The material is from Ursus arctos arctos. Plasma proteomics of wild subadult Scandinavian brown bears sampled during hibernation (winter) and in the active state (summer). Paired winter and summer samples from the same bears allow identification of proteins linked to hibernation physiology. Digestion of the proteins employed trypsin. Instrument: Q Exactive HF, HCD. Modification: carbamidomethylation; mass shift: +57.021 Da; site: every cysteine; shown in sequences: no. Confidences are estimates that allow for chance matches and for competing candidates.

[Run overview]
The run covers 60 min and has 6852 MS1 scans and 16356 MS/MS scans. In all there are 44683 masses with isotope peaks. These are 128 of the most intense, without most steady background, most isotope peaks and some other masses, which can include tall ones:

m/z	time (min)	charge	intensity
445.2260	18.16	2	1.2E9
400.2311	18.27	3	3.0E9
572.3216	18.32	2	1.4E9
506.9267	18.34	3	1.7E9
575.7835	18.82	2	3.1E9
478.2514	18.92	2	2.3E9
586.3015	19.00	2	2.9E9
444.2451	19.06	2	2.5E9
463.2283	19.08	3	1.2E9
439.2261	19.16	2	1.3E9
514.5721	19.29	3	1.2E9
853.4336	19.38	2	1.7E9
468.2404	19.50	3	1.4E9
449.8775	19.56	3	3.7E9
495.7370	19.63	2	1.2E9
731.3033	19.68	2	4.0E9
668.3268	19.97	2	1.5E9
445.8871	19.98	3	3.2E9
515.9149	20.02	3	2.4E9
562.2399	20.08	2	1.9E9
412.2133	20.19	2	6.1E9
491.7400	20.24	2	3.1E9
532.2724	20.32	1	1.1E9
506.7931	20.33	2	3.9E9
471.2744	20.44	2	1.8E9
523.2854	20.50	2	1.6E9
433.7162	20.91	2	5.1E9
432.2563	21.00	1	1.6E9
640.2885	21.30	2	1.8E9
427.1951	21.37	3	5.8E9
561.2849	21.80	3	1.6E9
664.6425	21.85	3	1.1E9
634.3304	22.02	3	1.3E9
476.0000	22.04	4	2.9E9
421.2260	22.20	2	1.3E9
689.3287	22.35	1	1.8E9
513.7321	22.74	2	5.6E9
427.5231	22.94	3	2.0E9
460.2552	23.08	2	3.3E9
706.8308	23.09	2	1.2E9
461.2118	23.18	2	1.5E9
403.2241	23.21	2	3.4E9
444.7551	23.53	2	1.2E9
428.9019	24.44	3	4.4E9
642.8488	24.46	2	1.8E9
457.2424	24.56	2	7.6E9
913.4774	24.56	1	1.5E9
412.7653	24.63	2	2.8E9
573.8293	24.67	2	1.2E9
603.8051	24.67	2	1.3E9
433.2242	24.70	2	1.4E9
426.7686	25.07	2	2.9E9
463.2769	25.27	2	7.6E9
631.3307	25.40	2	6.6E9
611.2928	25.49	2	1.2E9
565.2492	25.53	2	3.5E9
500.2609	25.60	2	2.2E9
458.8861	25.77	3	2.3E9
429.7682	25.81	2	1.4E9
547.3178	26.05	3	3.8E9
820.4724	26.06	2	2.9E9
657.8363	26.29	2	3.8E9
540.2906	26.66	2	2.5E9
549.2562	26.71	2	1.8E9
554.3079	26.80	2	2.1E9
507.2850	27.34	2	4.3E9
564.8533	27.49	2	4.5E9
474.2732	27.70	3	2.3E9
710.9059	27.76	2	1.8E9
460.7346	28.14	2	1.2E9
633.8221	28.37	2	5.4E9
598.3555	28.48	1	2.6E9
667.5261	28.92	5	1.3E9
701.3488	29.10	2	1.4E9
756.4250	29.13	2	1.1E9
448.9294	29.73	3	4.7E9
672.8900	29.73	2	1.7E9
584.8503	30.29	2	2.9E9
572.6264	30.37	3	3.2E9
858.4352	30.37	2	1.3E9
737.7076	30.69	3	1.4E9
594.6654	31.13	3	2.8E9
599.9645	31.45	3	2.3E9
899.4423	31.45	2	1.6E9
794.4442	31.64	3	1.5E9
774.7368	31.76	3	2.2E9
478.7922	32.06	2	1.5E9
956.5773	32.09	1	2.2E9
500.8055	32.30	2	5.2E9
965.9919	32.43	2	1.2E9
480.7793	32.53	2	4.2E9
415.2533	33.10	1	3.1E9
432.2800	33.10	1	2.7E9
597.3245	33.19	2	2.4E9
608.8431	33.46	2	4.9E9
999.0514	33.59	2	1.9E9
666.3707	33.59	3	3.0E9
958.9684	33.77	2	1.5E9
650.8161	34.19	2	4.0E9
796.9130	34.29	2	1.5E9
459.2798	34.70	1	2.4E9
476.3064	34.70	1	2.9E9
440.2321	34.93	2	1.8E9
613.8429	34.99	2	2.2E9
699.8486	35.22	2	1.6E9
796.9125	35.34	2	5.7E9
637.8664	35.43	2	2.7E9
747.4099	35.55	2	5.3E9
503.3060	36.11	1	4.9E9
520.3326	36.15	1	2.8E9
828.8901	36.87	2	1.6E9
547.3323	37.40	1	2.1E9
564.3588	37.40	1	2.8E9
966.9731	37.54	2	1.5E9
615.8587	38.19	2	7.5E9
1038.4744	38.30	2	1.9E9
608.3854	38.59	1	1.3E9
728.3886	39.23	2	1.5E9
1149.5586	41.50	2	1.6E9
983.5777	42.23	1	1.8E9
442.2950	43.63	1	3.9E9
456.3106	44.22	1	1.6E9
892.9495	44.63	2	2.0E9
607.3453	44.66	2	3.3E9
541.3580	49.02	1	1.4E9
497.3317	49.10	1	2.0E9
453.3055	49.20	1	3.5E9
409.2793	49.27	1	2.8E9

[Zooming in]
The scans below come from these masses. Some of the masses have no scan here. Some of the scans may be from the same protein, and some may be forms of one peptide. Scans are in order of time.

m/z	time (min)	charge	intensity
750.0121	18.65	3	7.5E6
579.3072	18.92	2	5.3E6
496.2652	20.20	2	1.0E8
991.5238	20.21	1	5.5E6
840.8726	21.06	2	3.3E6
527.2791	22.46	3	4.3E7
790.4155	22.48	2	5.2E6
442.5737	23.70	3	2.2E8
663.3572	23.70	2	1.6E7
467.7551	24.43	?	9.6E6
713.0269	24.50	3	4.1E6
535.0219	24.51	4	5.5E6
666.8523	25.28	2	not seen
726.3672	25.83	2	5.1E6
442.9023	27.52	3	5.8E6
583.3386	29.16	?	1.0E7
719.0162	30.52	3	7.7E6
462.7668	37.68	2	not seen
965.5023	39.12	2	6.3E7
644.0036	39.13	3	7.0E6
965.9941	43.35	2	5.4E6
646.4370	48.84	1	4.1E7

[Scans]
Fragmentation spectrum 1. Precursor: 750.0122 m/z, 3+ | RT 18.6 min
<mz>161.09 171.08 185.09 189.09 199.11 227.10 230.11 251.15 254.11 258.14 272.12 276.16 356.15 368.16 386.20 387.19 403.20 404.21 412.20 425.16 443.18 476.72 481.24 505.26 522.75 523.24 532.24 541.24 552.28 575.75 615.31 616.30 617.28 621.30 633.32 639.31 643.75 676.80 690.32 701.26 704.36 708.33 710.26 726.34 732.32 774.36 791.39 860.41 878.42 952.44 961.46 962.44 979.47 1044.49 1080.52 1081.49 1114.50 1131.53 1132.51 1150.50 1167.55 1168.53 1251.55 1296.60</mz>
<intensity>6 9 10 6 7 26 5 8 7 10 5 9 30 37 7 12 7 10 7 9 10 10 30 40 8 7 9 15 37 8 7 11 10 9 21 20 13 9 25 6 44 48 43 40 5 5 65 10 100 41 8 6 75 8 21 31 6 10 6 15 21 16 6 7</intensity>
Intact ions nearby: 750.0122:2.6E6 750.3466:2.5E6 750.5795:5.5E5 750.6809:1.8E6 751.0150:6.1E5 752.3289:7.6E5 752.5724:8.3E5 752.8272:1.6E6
Assigned peaks:
y2	276.16
y3	404.21
y4	505.26
y5	633.32
y6	704.36
y7	791.39
y8	878.42
y9	979.47
y10	1080.52
y11	1167.55
y12	1296.60
b3	368.16
b4	481.24
b5	552.28
b6	639.31
b7	726.34
b8^2+	412.20
b9	952.44
b9^2+	476.72
b10	1081.49
b10^2+	541.24
y2-H2O	258.14
y3-H2O	386.20
y3-NH3	387.19
y5-H2O	615.31
y5-NH3	616.30
y7-NH3	774.36
y8-H2O	860.41
y9-H2O	961.46
y9-NH3	962.44
b6-H2O	621.30
b7-H2O	708.33
b8-H2O^2+	403.20
b10-H2O^2+	532.24
b11-H2O	1150.50
b11-H2O^2+	575.75
b12-H2O	1251.55
b13-H2O^2+	676.80
internal ST-CO	161.09
internal ST-H2O	171.08
internal SP	185.09
internal ST	189.09
internal PE-CO	199.11
internal PE	227.10
internal QT	230.11
internal HL	251.15
internal SSP-H2O	254.11
internal SSP	272.12
internal PEE	356.15
internal SPEE	443.18
Candidate: TEHLASSPEESTTSSAQTQEK (0.99)
From: Thiol proteinase inhibitor (KNG1, A0A384D9F9, Ursus maritimus)

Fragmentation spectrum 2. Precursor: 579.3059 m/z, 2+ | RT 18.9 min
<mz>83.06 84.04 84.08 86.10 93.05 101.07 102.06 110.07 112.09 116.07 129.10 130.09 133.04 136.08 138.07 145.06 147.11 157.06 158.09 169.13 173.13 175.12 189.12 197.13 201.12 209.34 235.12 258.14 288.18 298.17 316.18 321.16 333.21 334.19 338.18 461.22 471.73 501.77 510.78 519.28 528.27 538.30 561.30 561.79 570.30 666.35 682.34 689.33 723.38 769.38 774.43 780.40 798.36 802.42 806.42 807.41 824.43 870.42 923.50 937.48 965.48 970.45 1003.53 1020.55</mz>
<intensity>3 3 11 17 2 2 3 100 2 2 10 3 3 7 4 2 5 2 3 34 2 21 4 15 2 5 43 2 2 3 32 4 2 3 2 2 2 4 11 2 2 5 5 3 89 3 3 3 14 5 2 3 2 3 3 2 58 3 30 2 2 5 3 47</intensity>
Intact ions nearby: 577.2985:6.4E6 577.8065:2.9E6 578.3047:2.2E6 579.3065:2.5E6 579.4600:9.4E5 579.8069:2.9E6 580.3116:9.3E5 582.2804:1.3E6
Assigned peaks:
y1	175.12
y2	338.18
y4	538.30
y5	666.35
y6	723.38
y7	824.43
y8	923.50
y9	1020.55
y9^2+	510.78
b2	235.12
b3	334.19
y1-NH3	158.09
y2-NH3	321.16
y7-H2O	806.42
y7-NH3	807.41
y9-H2O^2+	501.77
b3-H2O	316.18
b7-H2O	689.33
b8-H2O	802.42
b9-H2O	965.48
parent-H2O^2+	570.30
internal PV-CO	169.13
internal VT-CO	173.13
internal PV	197.13
internal VT	201.12
internal VTG	258.14
internal PVT	298.17
imm(Q-NH3)	84.04
imm(L/I)	86.10
imm(Q)	101.07
imm(H)	110.07
imm(R-NH3)	112.09
imm(Y)	136.08
Candidate: HPVTGQSLYR (0.99)
From: Transferrin receptor protein 1 (TFRC, A0A452SWY6, Ursus americanus)

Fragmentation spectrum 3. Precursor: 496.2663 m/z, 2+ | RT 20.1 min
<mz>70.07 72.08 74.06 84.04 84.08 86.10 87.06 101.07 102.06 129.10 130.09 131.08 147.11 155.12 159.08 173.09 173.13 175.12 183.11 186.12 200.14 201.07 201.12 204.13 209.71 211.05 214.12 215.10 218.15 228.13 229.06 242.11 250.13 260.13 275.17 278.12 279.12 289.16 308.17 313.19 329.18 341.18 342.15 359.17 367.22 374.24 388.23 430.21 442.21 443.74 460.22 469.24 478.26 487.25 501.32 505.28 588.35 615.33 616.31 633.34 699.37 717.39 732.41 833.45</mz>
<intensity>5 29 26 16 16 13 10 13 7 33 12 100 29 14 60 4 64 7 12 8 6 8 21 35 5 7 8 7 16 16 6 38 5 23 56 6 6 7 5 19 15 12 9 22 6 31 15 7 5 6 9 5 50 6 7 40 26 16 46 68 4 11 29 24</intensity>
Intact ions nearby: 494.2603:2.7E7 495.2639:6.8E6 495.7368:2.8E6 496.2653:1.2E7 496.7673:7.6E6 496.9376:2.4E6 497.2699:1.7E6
Assigned peaks:
y1	147.11
y2	204.13
y3	275.17
y4	374.24
y5	505.28
y6	633.34
y7	732.41
y8	833.45
b2	159.08
b5	487.25
y1-H2O	129.10
y1-NH3	130.09
y2-H2O	186.12
y6-NH3	616.31
y9-H2O^2+	443.74
b3-H2O	242.11
b4-H2O	341.18
a2	131.08
internal AT	173.09
internal TV-CO	173.13
internal TV-H2O	183.11
internal VQ-CO	200.14
internal TV	201.12
internal VQ	228.13
internal TVQ	329.18
internal VQM	359.17
internal TVQM	460.22
imm(V)	72.08
imm(T)	74.06
imm(Q-NH3)	84.04
imm(K-NH3)	84.08
imm(Q)	101.07
Candidate: SATVQMVAGK (0.99)
From: Thiol proteinase inhibitor (KNG1, A0A384D9F9, Ursus maritimus)

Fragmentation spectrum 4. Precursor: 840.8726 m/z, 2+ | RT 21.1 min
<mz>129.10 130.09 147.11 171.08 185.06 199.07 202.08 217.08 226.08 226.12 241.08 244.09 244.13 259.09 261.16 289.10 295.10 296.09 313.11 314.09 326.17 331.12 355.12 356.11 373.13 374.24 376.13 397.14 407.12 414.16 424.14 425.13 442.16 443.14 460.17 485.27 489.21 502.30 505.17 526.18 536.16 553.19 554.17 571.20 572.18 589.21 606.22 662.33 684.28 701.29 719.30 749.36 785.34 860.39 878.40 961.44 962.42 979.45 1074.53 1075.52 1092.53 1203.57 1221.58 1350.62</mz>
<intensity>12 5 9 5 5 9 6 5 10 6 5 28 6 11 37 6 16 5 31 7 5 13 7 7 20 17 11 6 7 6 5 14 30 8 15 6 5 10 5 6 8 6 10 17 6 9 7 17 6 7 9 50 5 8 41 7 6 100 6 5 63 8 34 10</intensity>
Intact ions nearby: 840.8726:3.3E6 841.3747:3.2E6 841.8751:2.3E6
Assigned peaks:
y1	147.11
y2	261.16
y3	374.24
y4	502.30
y5	662.33
y6	749.36
y7	878.40
y8	979.45
y9	1092.53
y10	1221.58
y11	1350.62
b2	217.08
b3	331.12
b4	460.17
b5	589.21
y1-H2O	129.10
y1-NH3	130.09
y2-NH3	244.13
y4-NH3	485.27
y7-H2O	860.39
y8-H2O	961.44
y8-NH3	962.42
y9-H2O	1074.53
y9-NH3	1075.52
y10-H2O	1203.57
b2-H2O	199.07
b3-H2O	313.11
b3-NH3	314.09
b4-H2O	442.16
b4-NH3	443.14
b5-H2O	571.20
b5-NH3	572.18
b6-H2O	684.28
b7-H2O	785.34
internal SN	202.08
internal NE-H2O	226.08
internal EE-H2O	241.08
internal NE	244.09
internal EE	259.09
internal CQ	289.10
internal NEE-H2O	355.12
internal NEE	373.13
internal SCQ	376.13
internal SCQI	489.21
internal ESCQ	505.17
Candidate: ESNEELTESCQINK (0.99)
From: Thiol proteinase inhibitor (KNG1, A0A384D9F9, Ursus maritimus)

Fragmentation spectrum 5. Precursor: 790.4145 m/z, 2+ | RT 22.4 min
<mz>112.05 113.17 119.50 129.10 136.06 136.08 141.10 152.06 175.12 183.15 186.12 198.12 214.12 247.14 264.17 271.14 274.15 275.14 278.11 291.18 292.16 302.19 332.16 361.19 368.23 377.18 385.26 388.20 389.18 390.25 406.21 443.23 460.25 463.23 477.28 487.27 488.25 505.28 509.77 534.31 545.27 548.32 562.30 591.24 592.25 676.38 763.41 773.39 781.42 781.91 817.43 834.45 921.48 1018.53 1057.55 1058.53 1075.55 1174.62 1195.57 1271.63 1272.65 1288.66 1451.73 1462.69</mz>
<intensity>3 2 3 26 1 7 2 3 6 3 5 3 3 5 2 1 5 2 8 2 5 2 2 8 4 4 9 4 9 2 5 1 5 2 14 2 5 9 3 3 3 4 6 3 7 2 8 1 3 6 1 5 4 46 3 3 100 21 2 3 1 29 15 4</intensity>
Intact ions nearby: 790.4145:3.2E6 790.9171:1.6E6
Assigned peaks:
y1	175.12
y3	385.26
y4	548.32
y5	676.38
y6	763.41
y7	834.45
y8	921.48
y9	1018.53
y9^2+	509.77
y10	1075.55
y11	1174.62
y12	1288.66
y13	1451.73
b2	292.16
b3	406.21
b4	505.28
b5	562.30
b8	817.43
b11	1195.57
y3-NH3	368.23
y10-H2O	1057.55
y10-NH3	1058.53
y12-NH3	1271.63
b2-H2O	274.15
b2-NH3	275.14
b3-H2O	388.20
b3-NH3	389.18
b4-NH3	488.25
b5-NH3	545.27
a2	264.17
a4	477.28
a5	534.31
parent-H2O^2+	781.42
parent-NH3^2+	781.91
internal NV-CO	186.12
internal NV	214.12
internal NVG	271.14
internal YN	278.11
internal YNV	377.18
imm(Y)	136.08
Candidate: KYNVGPSASQYPLR (0.99)
From: Fibronectin (FN1, A0A452SY29, Ursus maritimus)

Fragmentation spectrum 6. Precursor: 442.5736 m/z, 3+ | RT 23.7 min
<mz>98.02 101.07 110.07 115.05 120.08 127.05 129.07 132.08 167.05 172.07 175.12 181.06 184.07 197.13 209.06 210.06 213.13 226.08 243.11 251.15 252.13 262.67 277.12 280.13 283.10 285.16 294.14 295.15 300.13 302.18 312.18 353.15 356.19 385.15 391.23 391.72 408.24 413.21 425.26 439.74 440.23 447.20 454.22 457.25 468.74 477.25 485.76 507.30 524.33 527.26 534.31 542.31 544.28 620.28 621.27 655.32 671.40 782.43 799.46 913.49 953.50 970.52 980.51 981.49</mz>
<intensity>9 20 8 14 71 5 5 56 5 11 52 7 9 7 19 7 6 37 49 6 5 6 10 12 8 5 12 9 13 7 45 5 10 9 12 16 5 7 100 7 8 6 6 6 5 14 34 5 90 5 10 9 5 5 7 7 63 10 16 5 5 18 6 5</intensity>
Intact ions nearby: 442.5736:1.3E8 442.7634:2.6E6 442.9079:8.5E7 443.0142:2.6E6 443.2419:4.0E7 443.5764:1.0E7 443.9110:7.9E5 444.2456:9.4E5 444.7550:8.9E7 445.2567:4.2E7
Assigned peaks:
y1	175.12
y2	312.18
y3	425.26
y3^2+	213.13
y4	524.33
y4^2+	262.67
y5	671.40
y6	799.46
y7	913.49
y7^2+	457.25
y8	970.52
y8^2+	485.76
y9^2+	542.31
b2	243.11
b3	356.19
b4	413.21
b5	527.26
b6	655.32
y2-NH3	295.15
y3-NH3	408.24
y4-NH3	507.30
y6-NH3	782.43
y6-NH3^2+	391.72
y8-NH3	953.50
y8-NH3^2+	477.25
b2-NH3	226.08
internal GN	172.07
internal LH	251.15
internal IGN	285.16
internal GNQ	300.13
internal GNQF	447.20
imm(Q)	101.07
imm(H)	110.07
imm(F)	120.08
Candidate: NQIGNQFVLHR (0.99)
From: Thiol proteinase inhibitor (KNG1, A0A384D9F9, Ursus maritimus)

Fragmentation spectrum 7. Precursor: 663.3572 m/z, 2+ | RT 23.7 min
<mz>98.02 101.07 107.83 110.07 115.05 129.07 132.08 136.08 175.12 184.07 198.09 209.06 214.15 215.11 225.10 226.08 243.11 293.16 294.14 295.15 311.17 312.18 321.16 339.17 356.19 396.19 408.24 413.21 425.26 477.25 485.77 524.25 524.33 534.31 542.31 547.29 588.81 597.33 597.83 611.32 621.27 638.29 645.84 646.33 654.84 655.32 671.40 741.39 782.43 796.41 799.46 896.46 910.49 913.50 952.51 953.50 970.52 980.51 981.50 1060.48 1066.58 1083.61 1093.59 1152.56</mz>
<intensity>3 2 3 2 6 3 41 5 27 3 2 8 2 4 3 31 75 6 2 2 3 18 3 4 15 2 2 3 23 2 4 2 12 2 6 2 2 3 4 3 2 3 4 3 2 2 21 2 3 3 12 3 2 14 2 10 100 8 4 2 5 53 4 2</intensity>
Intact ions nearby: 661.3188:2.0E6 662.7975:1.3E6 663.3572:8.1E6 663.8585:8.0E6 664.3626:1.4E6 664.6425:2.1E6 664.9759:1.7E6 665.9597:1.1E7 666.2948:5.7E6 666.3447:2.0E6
Same neutral mass as scan 6, in a different charge state and at about the same time. Recurring here: scan 6's y3, y4, y5, y6, y7, y8, y8^2+ and y9^2+.
Assigned peaks:
y1	175.12
y2	312.18
y3	425.26
y4	524.33
y5	671.40
y6	799.46
y7	913.50
y8	970.52
y8^2+	485.77
y9	1083.61
y9^2+	542.31
b2	243.11
b3	356.19
b4	413.21
y2-NH3	295.15
y3-NH3	408.24
y6-NH3	782.43
y8-NH3	953.50
y8-NH3^2+	477.25
y9-NH3	1066.58
y10-NH3^2+	597.83
b2-H2O	225.10
b2-NH3	226.08
b3-NH3	339.17
b4-NH3	396.19
b6-NH3	638.29
a2	215.11
parent-NH3^2+	654.84
imm(Q)	101.07
imm(H)	110.07
Candidate: NQIGNQFVLHR (0.99)
From: Thiol proteinase inhibitor (KNG1, A0A384D9F9, Ursus maritimus)

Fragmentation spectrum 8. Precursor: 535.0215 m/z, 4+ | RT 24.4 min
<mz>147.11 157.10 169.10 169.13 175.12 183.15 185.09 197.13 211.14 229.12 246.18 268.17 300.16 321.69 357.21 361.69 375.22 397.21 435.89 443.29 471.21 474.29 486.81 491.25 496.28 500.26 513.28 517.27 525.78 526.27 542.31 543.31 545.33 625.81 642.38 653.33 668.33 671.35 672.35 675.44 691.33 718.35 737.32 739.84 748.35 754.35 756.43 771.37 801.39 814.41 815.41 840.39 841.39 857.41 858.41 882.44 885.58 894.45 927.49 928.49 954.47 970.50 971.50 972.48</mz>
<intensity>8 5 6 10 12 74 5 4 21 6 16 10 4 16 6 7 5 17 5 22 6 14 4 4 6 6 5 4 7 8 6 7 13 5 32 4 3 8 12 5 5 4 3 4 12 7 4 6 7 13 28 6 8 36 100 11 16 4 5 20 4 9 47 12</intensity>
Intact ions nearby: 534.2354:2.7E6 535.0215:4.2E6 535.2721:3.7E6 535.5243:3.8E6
Assigned peaks:
y1	147.11
y2	246.18
y3	375.22
y4	474.29
y5	545.33
y6	642.38
y6^2+	321.69
y7	756.43
b4	471.21
b6	754.35
b7	882.44
b11^2+	625.81
b12^2+	691.33
b13^2+	748.35
y3-H2O	357.21
b6-NH3	737.32
b13-NH3^2+	739.84
internal PAV	268.17
internal AVE	300.16
internal PAVE	397.21
internal PAVEV	496.28
Candidate: CPGRPWKPVN(deam)GMNPAVEVK (0.95)
From: Thiol proteinase inhibitor (KNG1, A0A384D9F9, Ursus maritimus)

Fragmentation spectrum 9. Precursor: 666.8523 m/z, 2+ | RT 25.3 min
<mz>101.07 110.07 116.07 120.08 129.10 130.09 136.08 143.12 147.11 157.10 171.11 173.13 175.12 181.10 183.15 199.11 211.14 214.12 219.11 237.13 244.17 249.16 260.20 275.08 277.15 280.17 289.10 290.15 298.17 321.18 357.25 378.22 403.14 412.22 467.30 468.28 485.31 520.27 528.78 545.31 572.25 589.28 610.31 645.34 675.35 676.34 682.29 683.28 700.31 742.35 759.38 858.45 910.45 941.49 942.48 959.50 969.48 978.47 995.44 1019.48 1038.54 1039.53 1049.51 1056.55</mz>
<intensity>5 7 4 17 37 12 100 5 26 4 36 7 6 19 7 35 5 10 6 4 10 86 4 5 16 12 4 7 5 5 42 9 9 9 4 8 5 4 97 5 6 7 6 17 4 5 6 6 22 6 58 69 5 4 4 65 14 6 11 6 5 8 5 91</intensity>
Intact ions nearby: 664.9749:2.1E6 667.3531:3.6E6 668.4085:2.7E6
Assigned peaks:
y1	147.11
y2	260.20
y3	357.25
y4	485.31
y5	645.34
y6	759.38
y7	858.45
y8	959.50
y9	1056.55
y9^2+	528.78
y10^2+	610.31
b2	277.15
y1-H2O	129.10
y1-NH3	130.09
y4-H2O	467.30
y4-NH3	468.28
y6-NH3	742.35
y8-H2O	941.49
y9-H2O	1038.54
y9-NH3	1039.53
y9-NH3^2+	520.27
a2	249.16
internal PT-CO	171.11
internal PT-H2O	181.10
internal PL-CO	183.15
internal PT	199.11
internal PL	211.14
internal VN	214.12
internal NC	275.08
internal PTV-H2O	280.17
internal CQ	289.10
internal PTV	298.17
internal NCQ	403.14
internal PTVN	412.22
internal PTVNC	572.25
internal PTVNCQ	700.31
imm(Q)	101.07
imm(Y)	136.08
Candidate: IYPTVNCQPLK (0.99)
From: Thiol proteinase inhibitor (KNG1, A0A384D9F9, Ursus maritimus)

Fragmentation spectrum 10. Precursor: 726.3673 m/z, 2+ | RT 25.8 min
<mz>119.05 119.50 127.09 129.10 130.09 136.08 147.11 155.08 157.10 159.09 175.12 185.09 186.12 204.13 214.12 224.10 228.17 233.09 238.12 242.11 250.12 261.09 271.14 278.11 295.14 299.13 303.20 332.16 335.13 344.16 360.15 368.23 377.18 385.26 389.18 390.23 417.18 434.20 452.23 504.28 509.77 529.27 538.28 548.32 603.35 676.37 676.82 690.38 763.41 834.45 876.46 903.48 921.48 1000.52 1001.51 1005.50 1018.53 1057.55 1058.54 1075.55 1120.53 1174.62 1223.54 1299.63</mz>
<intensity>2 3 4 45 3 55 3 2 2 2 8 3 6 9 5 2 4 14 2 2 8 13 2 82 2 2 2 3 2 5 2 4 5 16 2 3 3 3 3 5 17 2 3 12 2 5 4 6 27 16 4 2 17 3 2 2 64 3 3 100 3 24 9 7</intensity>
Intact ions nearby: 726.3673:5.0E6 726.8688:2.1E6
Compared with scan 5, the neutral mass is about 128.09 Da lighter. Recurring here: scan 5's y4, y6, y7, y8, y9, y9^2+, y10 and y11. Moved by the same mass: scan 5's b3 to 278.11 (b2 here), b4 to 377.18 (b3 here), b5 to 434.20 (b4 here).
Assigned peaks:
y1	175.12
y3	385.26
y4	548.32
y6	763.41
y7	834.45
y8	921.48
y9	1018.53
y9^2+	509.77
y10	1075.55
y10^2+	538.28
y11	1174.62
b2	278.11
b3	377.18
b4	434.20
y3-NH3	368.23
y8-H2O	903.48
y8-H2O^2+	452.23
y9-H2O	1000.52
y9-NH3	1001.51
y10-H2O	1057.55
y10-H2O^2+	529.27
b2-NH3	261.09
b3-NH3	360.15
b4-NH3	417.18
a2	250.12
internal GP-CO	127.09
internal VG-CO	129.10
internal GP	155.08
internal VG	157.10
internal PS	185.09
internal NV-CO	186.12
internal NV	214.12
internal GPS-H2O	224.10
internal GPS	242.11
internal NVG	271.14
internal QYP	389.18
imm(Y)	136.08
Candidate: YNVGPSASQYPLR (0.99)
From: Fibronectin (FN1, A0A452SY29, Ursus maritimus)

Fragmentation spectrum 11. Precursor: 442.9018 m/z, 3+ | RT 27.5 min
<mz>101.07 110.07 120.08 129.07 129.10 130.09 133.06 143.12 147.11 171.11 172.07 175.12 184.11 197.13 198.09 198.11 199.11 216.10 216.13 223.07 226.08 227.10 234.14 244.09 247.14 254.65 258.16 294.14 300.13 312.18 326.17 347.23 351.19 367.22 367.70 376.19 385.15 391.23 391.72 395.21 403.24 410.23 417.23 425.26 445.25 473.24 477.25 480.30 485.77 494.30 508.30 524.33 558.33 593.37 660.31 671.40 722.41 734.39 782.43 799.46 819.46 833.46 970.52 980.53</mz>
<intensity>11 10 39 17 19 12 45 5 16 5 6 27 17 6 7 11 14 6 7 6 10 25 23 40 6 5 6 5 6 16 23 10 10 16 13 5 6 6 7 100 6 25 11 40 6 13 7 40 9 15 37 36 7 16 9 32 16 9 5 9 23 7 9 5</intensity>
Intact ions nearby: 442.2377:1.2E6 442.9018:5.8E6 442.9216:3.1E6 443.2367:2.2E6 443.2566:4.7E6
Compared with scan 7, the neutral mass is about 0.98 Da heavier. Shared peaks include that scan's y1, y2, y3, y4, y5, y6, y8 and y8^2+. Shifted by that mass: that scan's b2 to 244.09.
Assigned peaks:
y1	175.12
y2	312.18
y3	425.26
y4	524.33
y5	671.40
y6	799.46
y8	970.52
y8^2+	485.77
b2	244.09
y6-NH3	782.43
y6-NH3^2+	391.72
y8-NH3^2+	477.25
b2-H2O	226.08
a2	216.10
internal GNQ	300.13
imm(Q)	101.07
imm(H)	110.07
imm(F)	120.08
Candidate: N(deam)QIGNQFVLHR (0.80); alternatively NQ(deam)IGNQFVLHR (0.15)
From: Thiol proteinase inhibitor (KNG1, A0A384D9F9, Ursus maritimus)

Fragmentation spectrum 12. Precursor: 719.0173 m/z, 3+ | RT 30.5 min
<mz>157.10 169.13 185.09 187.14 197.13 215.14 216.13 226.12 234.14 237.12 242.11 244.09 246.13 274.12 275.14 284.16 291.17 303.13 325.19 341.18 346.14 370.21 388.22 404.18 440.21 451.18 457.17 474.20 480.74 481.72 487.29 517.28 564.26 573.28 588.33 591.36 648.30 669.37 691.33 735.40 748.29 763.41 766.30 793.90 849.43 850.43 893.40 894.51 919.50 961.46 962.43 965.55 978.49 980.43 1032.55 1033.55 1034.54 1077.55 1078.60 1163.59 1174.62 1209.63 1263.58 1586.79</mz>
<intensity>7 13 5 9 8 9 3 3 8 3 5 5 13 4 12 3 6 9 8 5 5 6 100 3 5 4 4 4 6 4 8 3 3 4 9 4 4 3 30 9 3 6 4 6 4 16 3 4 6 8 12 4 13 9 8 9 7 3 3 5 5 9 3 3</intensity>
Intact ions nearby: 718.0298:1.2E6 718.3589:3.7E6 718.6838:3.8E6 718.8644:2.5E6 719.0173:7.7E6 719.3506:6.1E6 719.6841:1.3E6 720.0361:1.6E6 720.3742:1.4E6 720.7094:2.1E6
Assigned peaks:
y2	234.14
y3	291.17
y4	388.22
y5	487.29
y6	588.33
y7	735.40
y8	850.43
y9	978.49
y10	1077.55
y11	1174.62
b2	215.14
b5	564.26
b9	893.40
b10	980.43
y2-H2O	216.13
y4-H2O	370.21
y9-NH3	961.46
y9-H2O^2+	480.74
b2-H2O	197.13
b10-H2O	962.43
a2	187.14
internal SP-CO	157.10
internal SP	185.09
internal PGS	242.11
internal QD	244.09
internal SPV	284.16
internal PVQ	325.19
internal VPGS	341.18
internal TYGE	451.18
Candidate: ITYGETGGNSPVQDFTVPGSK at M+1 (0.99)
From: Fibronectin (FN1, A0A452SY29, Ursus maritimus)

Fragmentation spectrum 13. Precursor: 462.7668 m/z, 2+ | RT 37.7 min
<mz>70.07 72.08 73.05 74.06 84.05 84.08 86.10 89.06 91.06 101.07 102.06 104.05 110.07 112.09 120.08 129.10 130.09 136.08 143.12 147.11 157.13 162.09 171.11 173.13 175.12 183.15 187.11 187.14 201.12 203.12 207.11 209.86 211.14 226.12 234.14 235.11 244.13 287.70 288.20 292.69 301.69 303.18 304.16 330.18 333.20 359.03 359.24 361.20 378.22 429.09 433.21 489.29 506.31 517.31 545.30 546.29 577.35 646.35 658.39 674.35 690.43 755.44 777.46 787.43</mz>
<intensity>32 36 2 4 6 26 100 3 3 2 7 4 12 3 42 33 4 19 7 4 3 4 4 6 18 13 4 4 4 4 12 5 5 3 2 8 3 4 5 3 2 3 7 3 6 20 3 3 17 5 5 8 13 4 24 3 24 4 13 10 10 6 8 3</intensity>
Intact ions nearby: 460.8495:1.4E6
Assigned peaks:
y1	175.12
y3	359.24
y4	506.31
y5	577.35
y6	690.43
y7	777.46
b2	235.11
b3-H2O	330.18
a2	207.11
imm(L/I)	86.10
imm(R-NH3)	112.09
imm(F)	120.08
Candidate: FSIAFIAR (0.95)
From: Thiol proteinase inhibitor (KNG1, A0A384D9F9, Ursus maritimus)

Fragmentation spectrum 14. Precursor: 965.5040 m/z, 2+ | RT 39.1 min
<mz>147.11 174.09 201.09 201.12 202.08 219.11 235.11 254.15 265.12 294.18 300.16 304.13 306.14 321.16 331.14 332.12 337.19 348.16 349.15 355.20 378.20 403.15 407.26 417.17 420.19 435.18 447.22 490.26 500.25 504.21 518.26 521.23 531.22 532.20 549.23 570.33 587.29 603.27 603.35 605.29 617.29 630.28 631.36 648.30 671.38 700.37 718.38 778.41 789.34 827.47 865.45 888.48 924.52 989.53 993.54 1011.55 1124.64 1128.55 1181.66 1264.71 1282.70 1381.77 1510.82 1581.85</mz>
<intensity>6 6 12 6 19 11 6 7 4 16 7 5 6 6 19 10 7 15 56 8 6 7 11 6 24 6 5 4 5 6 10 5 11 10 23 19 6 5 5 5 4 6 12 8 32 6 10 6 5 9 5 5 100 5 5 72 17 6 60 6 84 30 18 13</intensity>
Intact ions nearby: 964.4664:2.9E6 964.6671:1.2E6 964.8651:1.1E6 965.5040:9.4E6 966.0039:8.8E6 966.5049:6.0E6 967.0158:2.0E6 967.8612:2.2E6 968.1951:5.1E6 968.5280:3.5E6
Assigned peaks:
y1	147.11
y2	294.18
y3	407.26
y4	570.33
y5	671.38
y7	827.47
y8	924.52
y9	1011.55
y10	1124.64
y11	1181.66
y12	1282.70
y13	1381.77
y14	1510.82
y15	1581.85
b2	202.08
b3	349.15
b4	420.19
b5	549.23
b6	648.30
y9-H2O	993.54
b3-H2O	331.14
b3-NH3	332.12
b5-H2O	531.22
b5-NH3	532.20
b6-H2O	630.28
b8-NH3	789.34
a2	174.09
a3	321.16
a5	521.23
internal AE	201.09
internal VT	201.12
internal FA	219.11
internal SF	235.11
internal PGV	254.15
internal TY	265.12
internal AEV	300.16
internal SFA	306.14
internal FAE	348.16
internal GLSP	355.20
internal TYL	378.20
internal SFAE	435.18
internal FAEV	447.22
internal PGVTY	518.26
Candidate: NSFAEVTGLSPGVTYLFK (0.99)
From: Fibronectin (FN1, A0A452SY29, Ursus maritimus)

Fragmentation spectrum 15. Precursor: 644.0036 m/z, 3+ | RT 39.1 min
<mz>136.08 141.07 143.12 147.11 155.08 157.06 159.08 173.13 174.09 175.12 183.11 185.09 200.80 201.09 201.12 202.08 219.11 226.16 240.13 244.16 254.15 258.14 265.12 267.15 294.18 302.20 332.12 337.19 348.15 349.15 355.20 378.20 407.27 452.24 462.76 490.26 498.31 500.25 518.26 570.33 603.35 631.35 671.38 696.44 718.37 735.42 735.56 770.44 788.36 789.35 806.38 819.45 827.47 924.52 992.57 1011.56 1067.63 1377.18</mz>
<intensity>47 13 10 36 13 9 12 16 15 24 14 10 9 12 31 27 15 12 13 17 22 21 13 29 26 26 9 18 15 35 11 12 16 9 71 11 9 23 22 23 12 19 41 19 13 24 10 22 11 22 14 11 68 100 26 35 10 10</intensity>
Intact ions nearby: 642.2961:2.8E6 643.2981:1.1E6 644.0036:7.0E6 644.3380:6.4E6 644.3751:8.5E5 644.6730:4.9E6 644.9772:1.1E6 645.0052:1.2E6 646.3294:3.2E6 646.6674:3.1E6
Same neutral mass as scan 14, at another charge and at about the same time. The peaks in common include that scan's y1, y2, y3, y4, y5, y7, y8 and y9.
Assigned peaks:
y1	147.11
y2	294.18
y3	407.27
y4	570.33
y5	671.38
y6	770.44
y7	827.47
y8	924.52
y8^2+	462.76
y9	1011.56
b2	202.08
b3	349.15
b3-NH3	332.12
b8-H2O	788.36
b8-NH3	789.35
a2	174.09
internal TG-H2O	141.07
internal PG	155.08
internal TG	159.08
internal VT-CO	173.13
internal VT-H2O	183.11
internal SP	185.09
internal AE	201.09
internal VT	201.12
internal FA	219.11
internal VTG-H2O	240.13
internal PGV	254.15
internal VTG	258.14
internal TY	265.12
internal FAE	348.15
internal GLSP	355.20
internal TYL	378.20
internal PGVTYL	631.35
imm(Y)	136.08
Candidate: NSFAEVTGLSPGVTYLFK (0.99)
From: Fibronectin (FN1, A0A452SY29, Ursus maritimus)

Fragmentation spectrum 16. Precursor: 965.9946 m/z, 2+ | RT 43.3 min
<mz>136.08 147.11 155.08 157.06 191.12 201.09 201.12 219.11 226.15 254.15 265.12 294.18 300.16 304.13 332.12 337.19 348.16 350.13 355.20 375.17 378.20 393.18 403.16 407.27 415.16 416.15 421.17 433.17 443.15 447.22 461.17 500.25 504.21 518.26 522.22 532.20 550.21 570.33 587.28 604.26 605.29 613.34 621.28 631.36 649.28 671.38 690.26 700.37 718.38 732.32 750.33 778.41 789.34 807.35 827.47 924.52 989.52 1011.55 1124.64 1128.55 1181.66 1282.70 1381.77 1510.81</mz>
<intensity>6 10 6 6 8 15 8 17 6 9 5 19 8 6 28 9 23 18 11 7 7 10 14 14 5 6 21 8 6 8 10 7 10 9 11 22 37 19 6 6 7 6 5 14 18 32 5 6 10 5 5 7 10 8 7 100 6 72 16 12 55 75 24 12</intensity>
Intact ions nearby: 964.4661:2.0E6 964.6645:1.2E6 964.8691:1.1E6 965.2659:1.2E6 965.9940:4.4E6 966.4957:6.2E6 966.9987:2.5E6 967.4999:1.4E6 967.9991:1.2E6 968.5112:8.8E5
Relative to scan 14, this peptide measures about 0.98 Da heavier. The peaks in common include that scan's y7, y8, y9, y10, y11, y12, y13 and y14. Moved by the same mass: that scan's b3 to 350.13, b4 to 421.17, b5 to 550.21, b6 to 649.28.
Assigned peaks:
y1	147.11
y2	294.18
y3	407.27
y4	570.33
y5	671.38
y7	827.47
y8	924.52
y9	1011.55
y10	1124.64
y11	1181.66
y12	1282.70
y13	1381.77
y14	1510.81
b3	350.13
b4	421.17
b5	550.21
b6	649.28
b7	750.33
b8	807.35
b3-H2O	332.12
b4-H2O	403.16
b5-H2O	532.20
b7-H2O	732.32
b8-H2O	789.34
a4	393.18
a5	522.22
internal PG	155.08
internal FA-CO	191.12
internal AE	201.09
internal VT	201.12
internal FA	219.11
internal PGV	254.15
internal TY	265.12
internal AEV	300.16
internal FAE	348.16
internal GLSP	355.20
internal TYL	378.20
internal FAEV	447.22
internal PGVTY	518.26
imm(Y)	136.08
Candidate: N(deam)SFAEVTGLSPGVTYLFK (0.99)
From: Fibronectin (FN1, A0A452SY29, Ursus maritimus)

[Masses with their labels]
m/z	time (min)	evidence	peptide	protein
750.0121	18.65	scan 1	TEHLASSPEESTTSSAQTQEK	KNG1
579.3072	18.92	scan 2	HPVTGQSLYR	TFRC
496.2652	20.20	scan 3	SATVQMVAGK	KNG1
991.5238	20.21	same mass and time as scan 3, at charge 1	SATVQMVAGK	KNG1
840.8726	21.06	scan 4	ESNEELTESCQINK	KNG1
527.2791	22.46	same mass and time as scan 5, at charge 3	KYNVGPSASQYPLR	FN1
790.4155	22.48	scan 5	KYNVGPSASQYPLR	FN1
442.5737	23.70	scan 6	NQIGNQFVLHR	KNG1
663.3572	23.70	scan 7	NQIGNQFVLHR	KNG1
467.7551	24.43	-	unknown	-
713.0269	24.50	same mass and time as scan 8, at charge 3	CPGRPWKPVN(deam)GMNPAVEVK	KNG1
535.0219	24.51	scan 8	CPGRPWKPVN(deam)GMNPAVEVK	KNG1
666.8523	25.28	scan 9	IYPTVNCQPLK	KNG1
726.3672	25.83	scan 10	YNVGPSASQYPLR	FN1
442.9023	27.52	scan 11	N(deam)QIGNQFVLHR (site uncertain)	KNG1
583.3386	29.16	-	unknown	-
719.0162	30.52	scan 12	ITYGETGGNSPVQDFTVPGSK at M+1	FN1
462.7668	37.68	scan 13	FSIAFIAR	KNG1
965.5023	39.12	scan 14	NSFAEVTGLSPGVTYLFK	FN1
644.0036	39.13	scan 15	NSFAEVTGLSPGVTYLFK	FN1
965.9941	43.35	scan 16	N(deam)SFAEVTGLSPGVTYLFK	FN1
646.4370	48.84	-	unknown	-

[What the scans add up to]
- Scans 1, 3, 4, 6, 7, 8, 9, 11 and 13: 7 peptides of Thiol proteinase inhibitor (KNG1, A0A384D9F9, Ursus maritimus). These scans cover residues 47-57, 304-313, 315-322, 329-342, 362-372, 509-529 and 601-619 of its 631 residues.
- Scans 5, 10, 12, 14, 15 and 16: 4 peptides of Fibronectin (FN1, A0A452SY29, Ursus maritimus). These scans cover residues 959-976, 1041-1054 and 1571-1591 of its 2476 residues.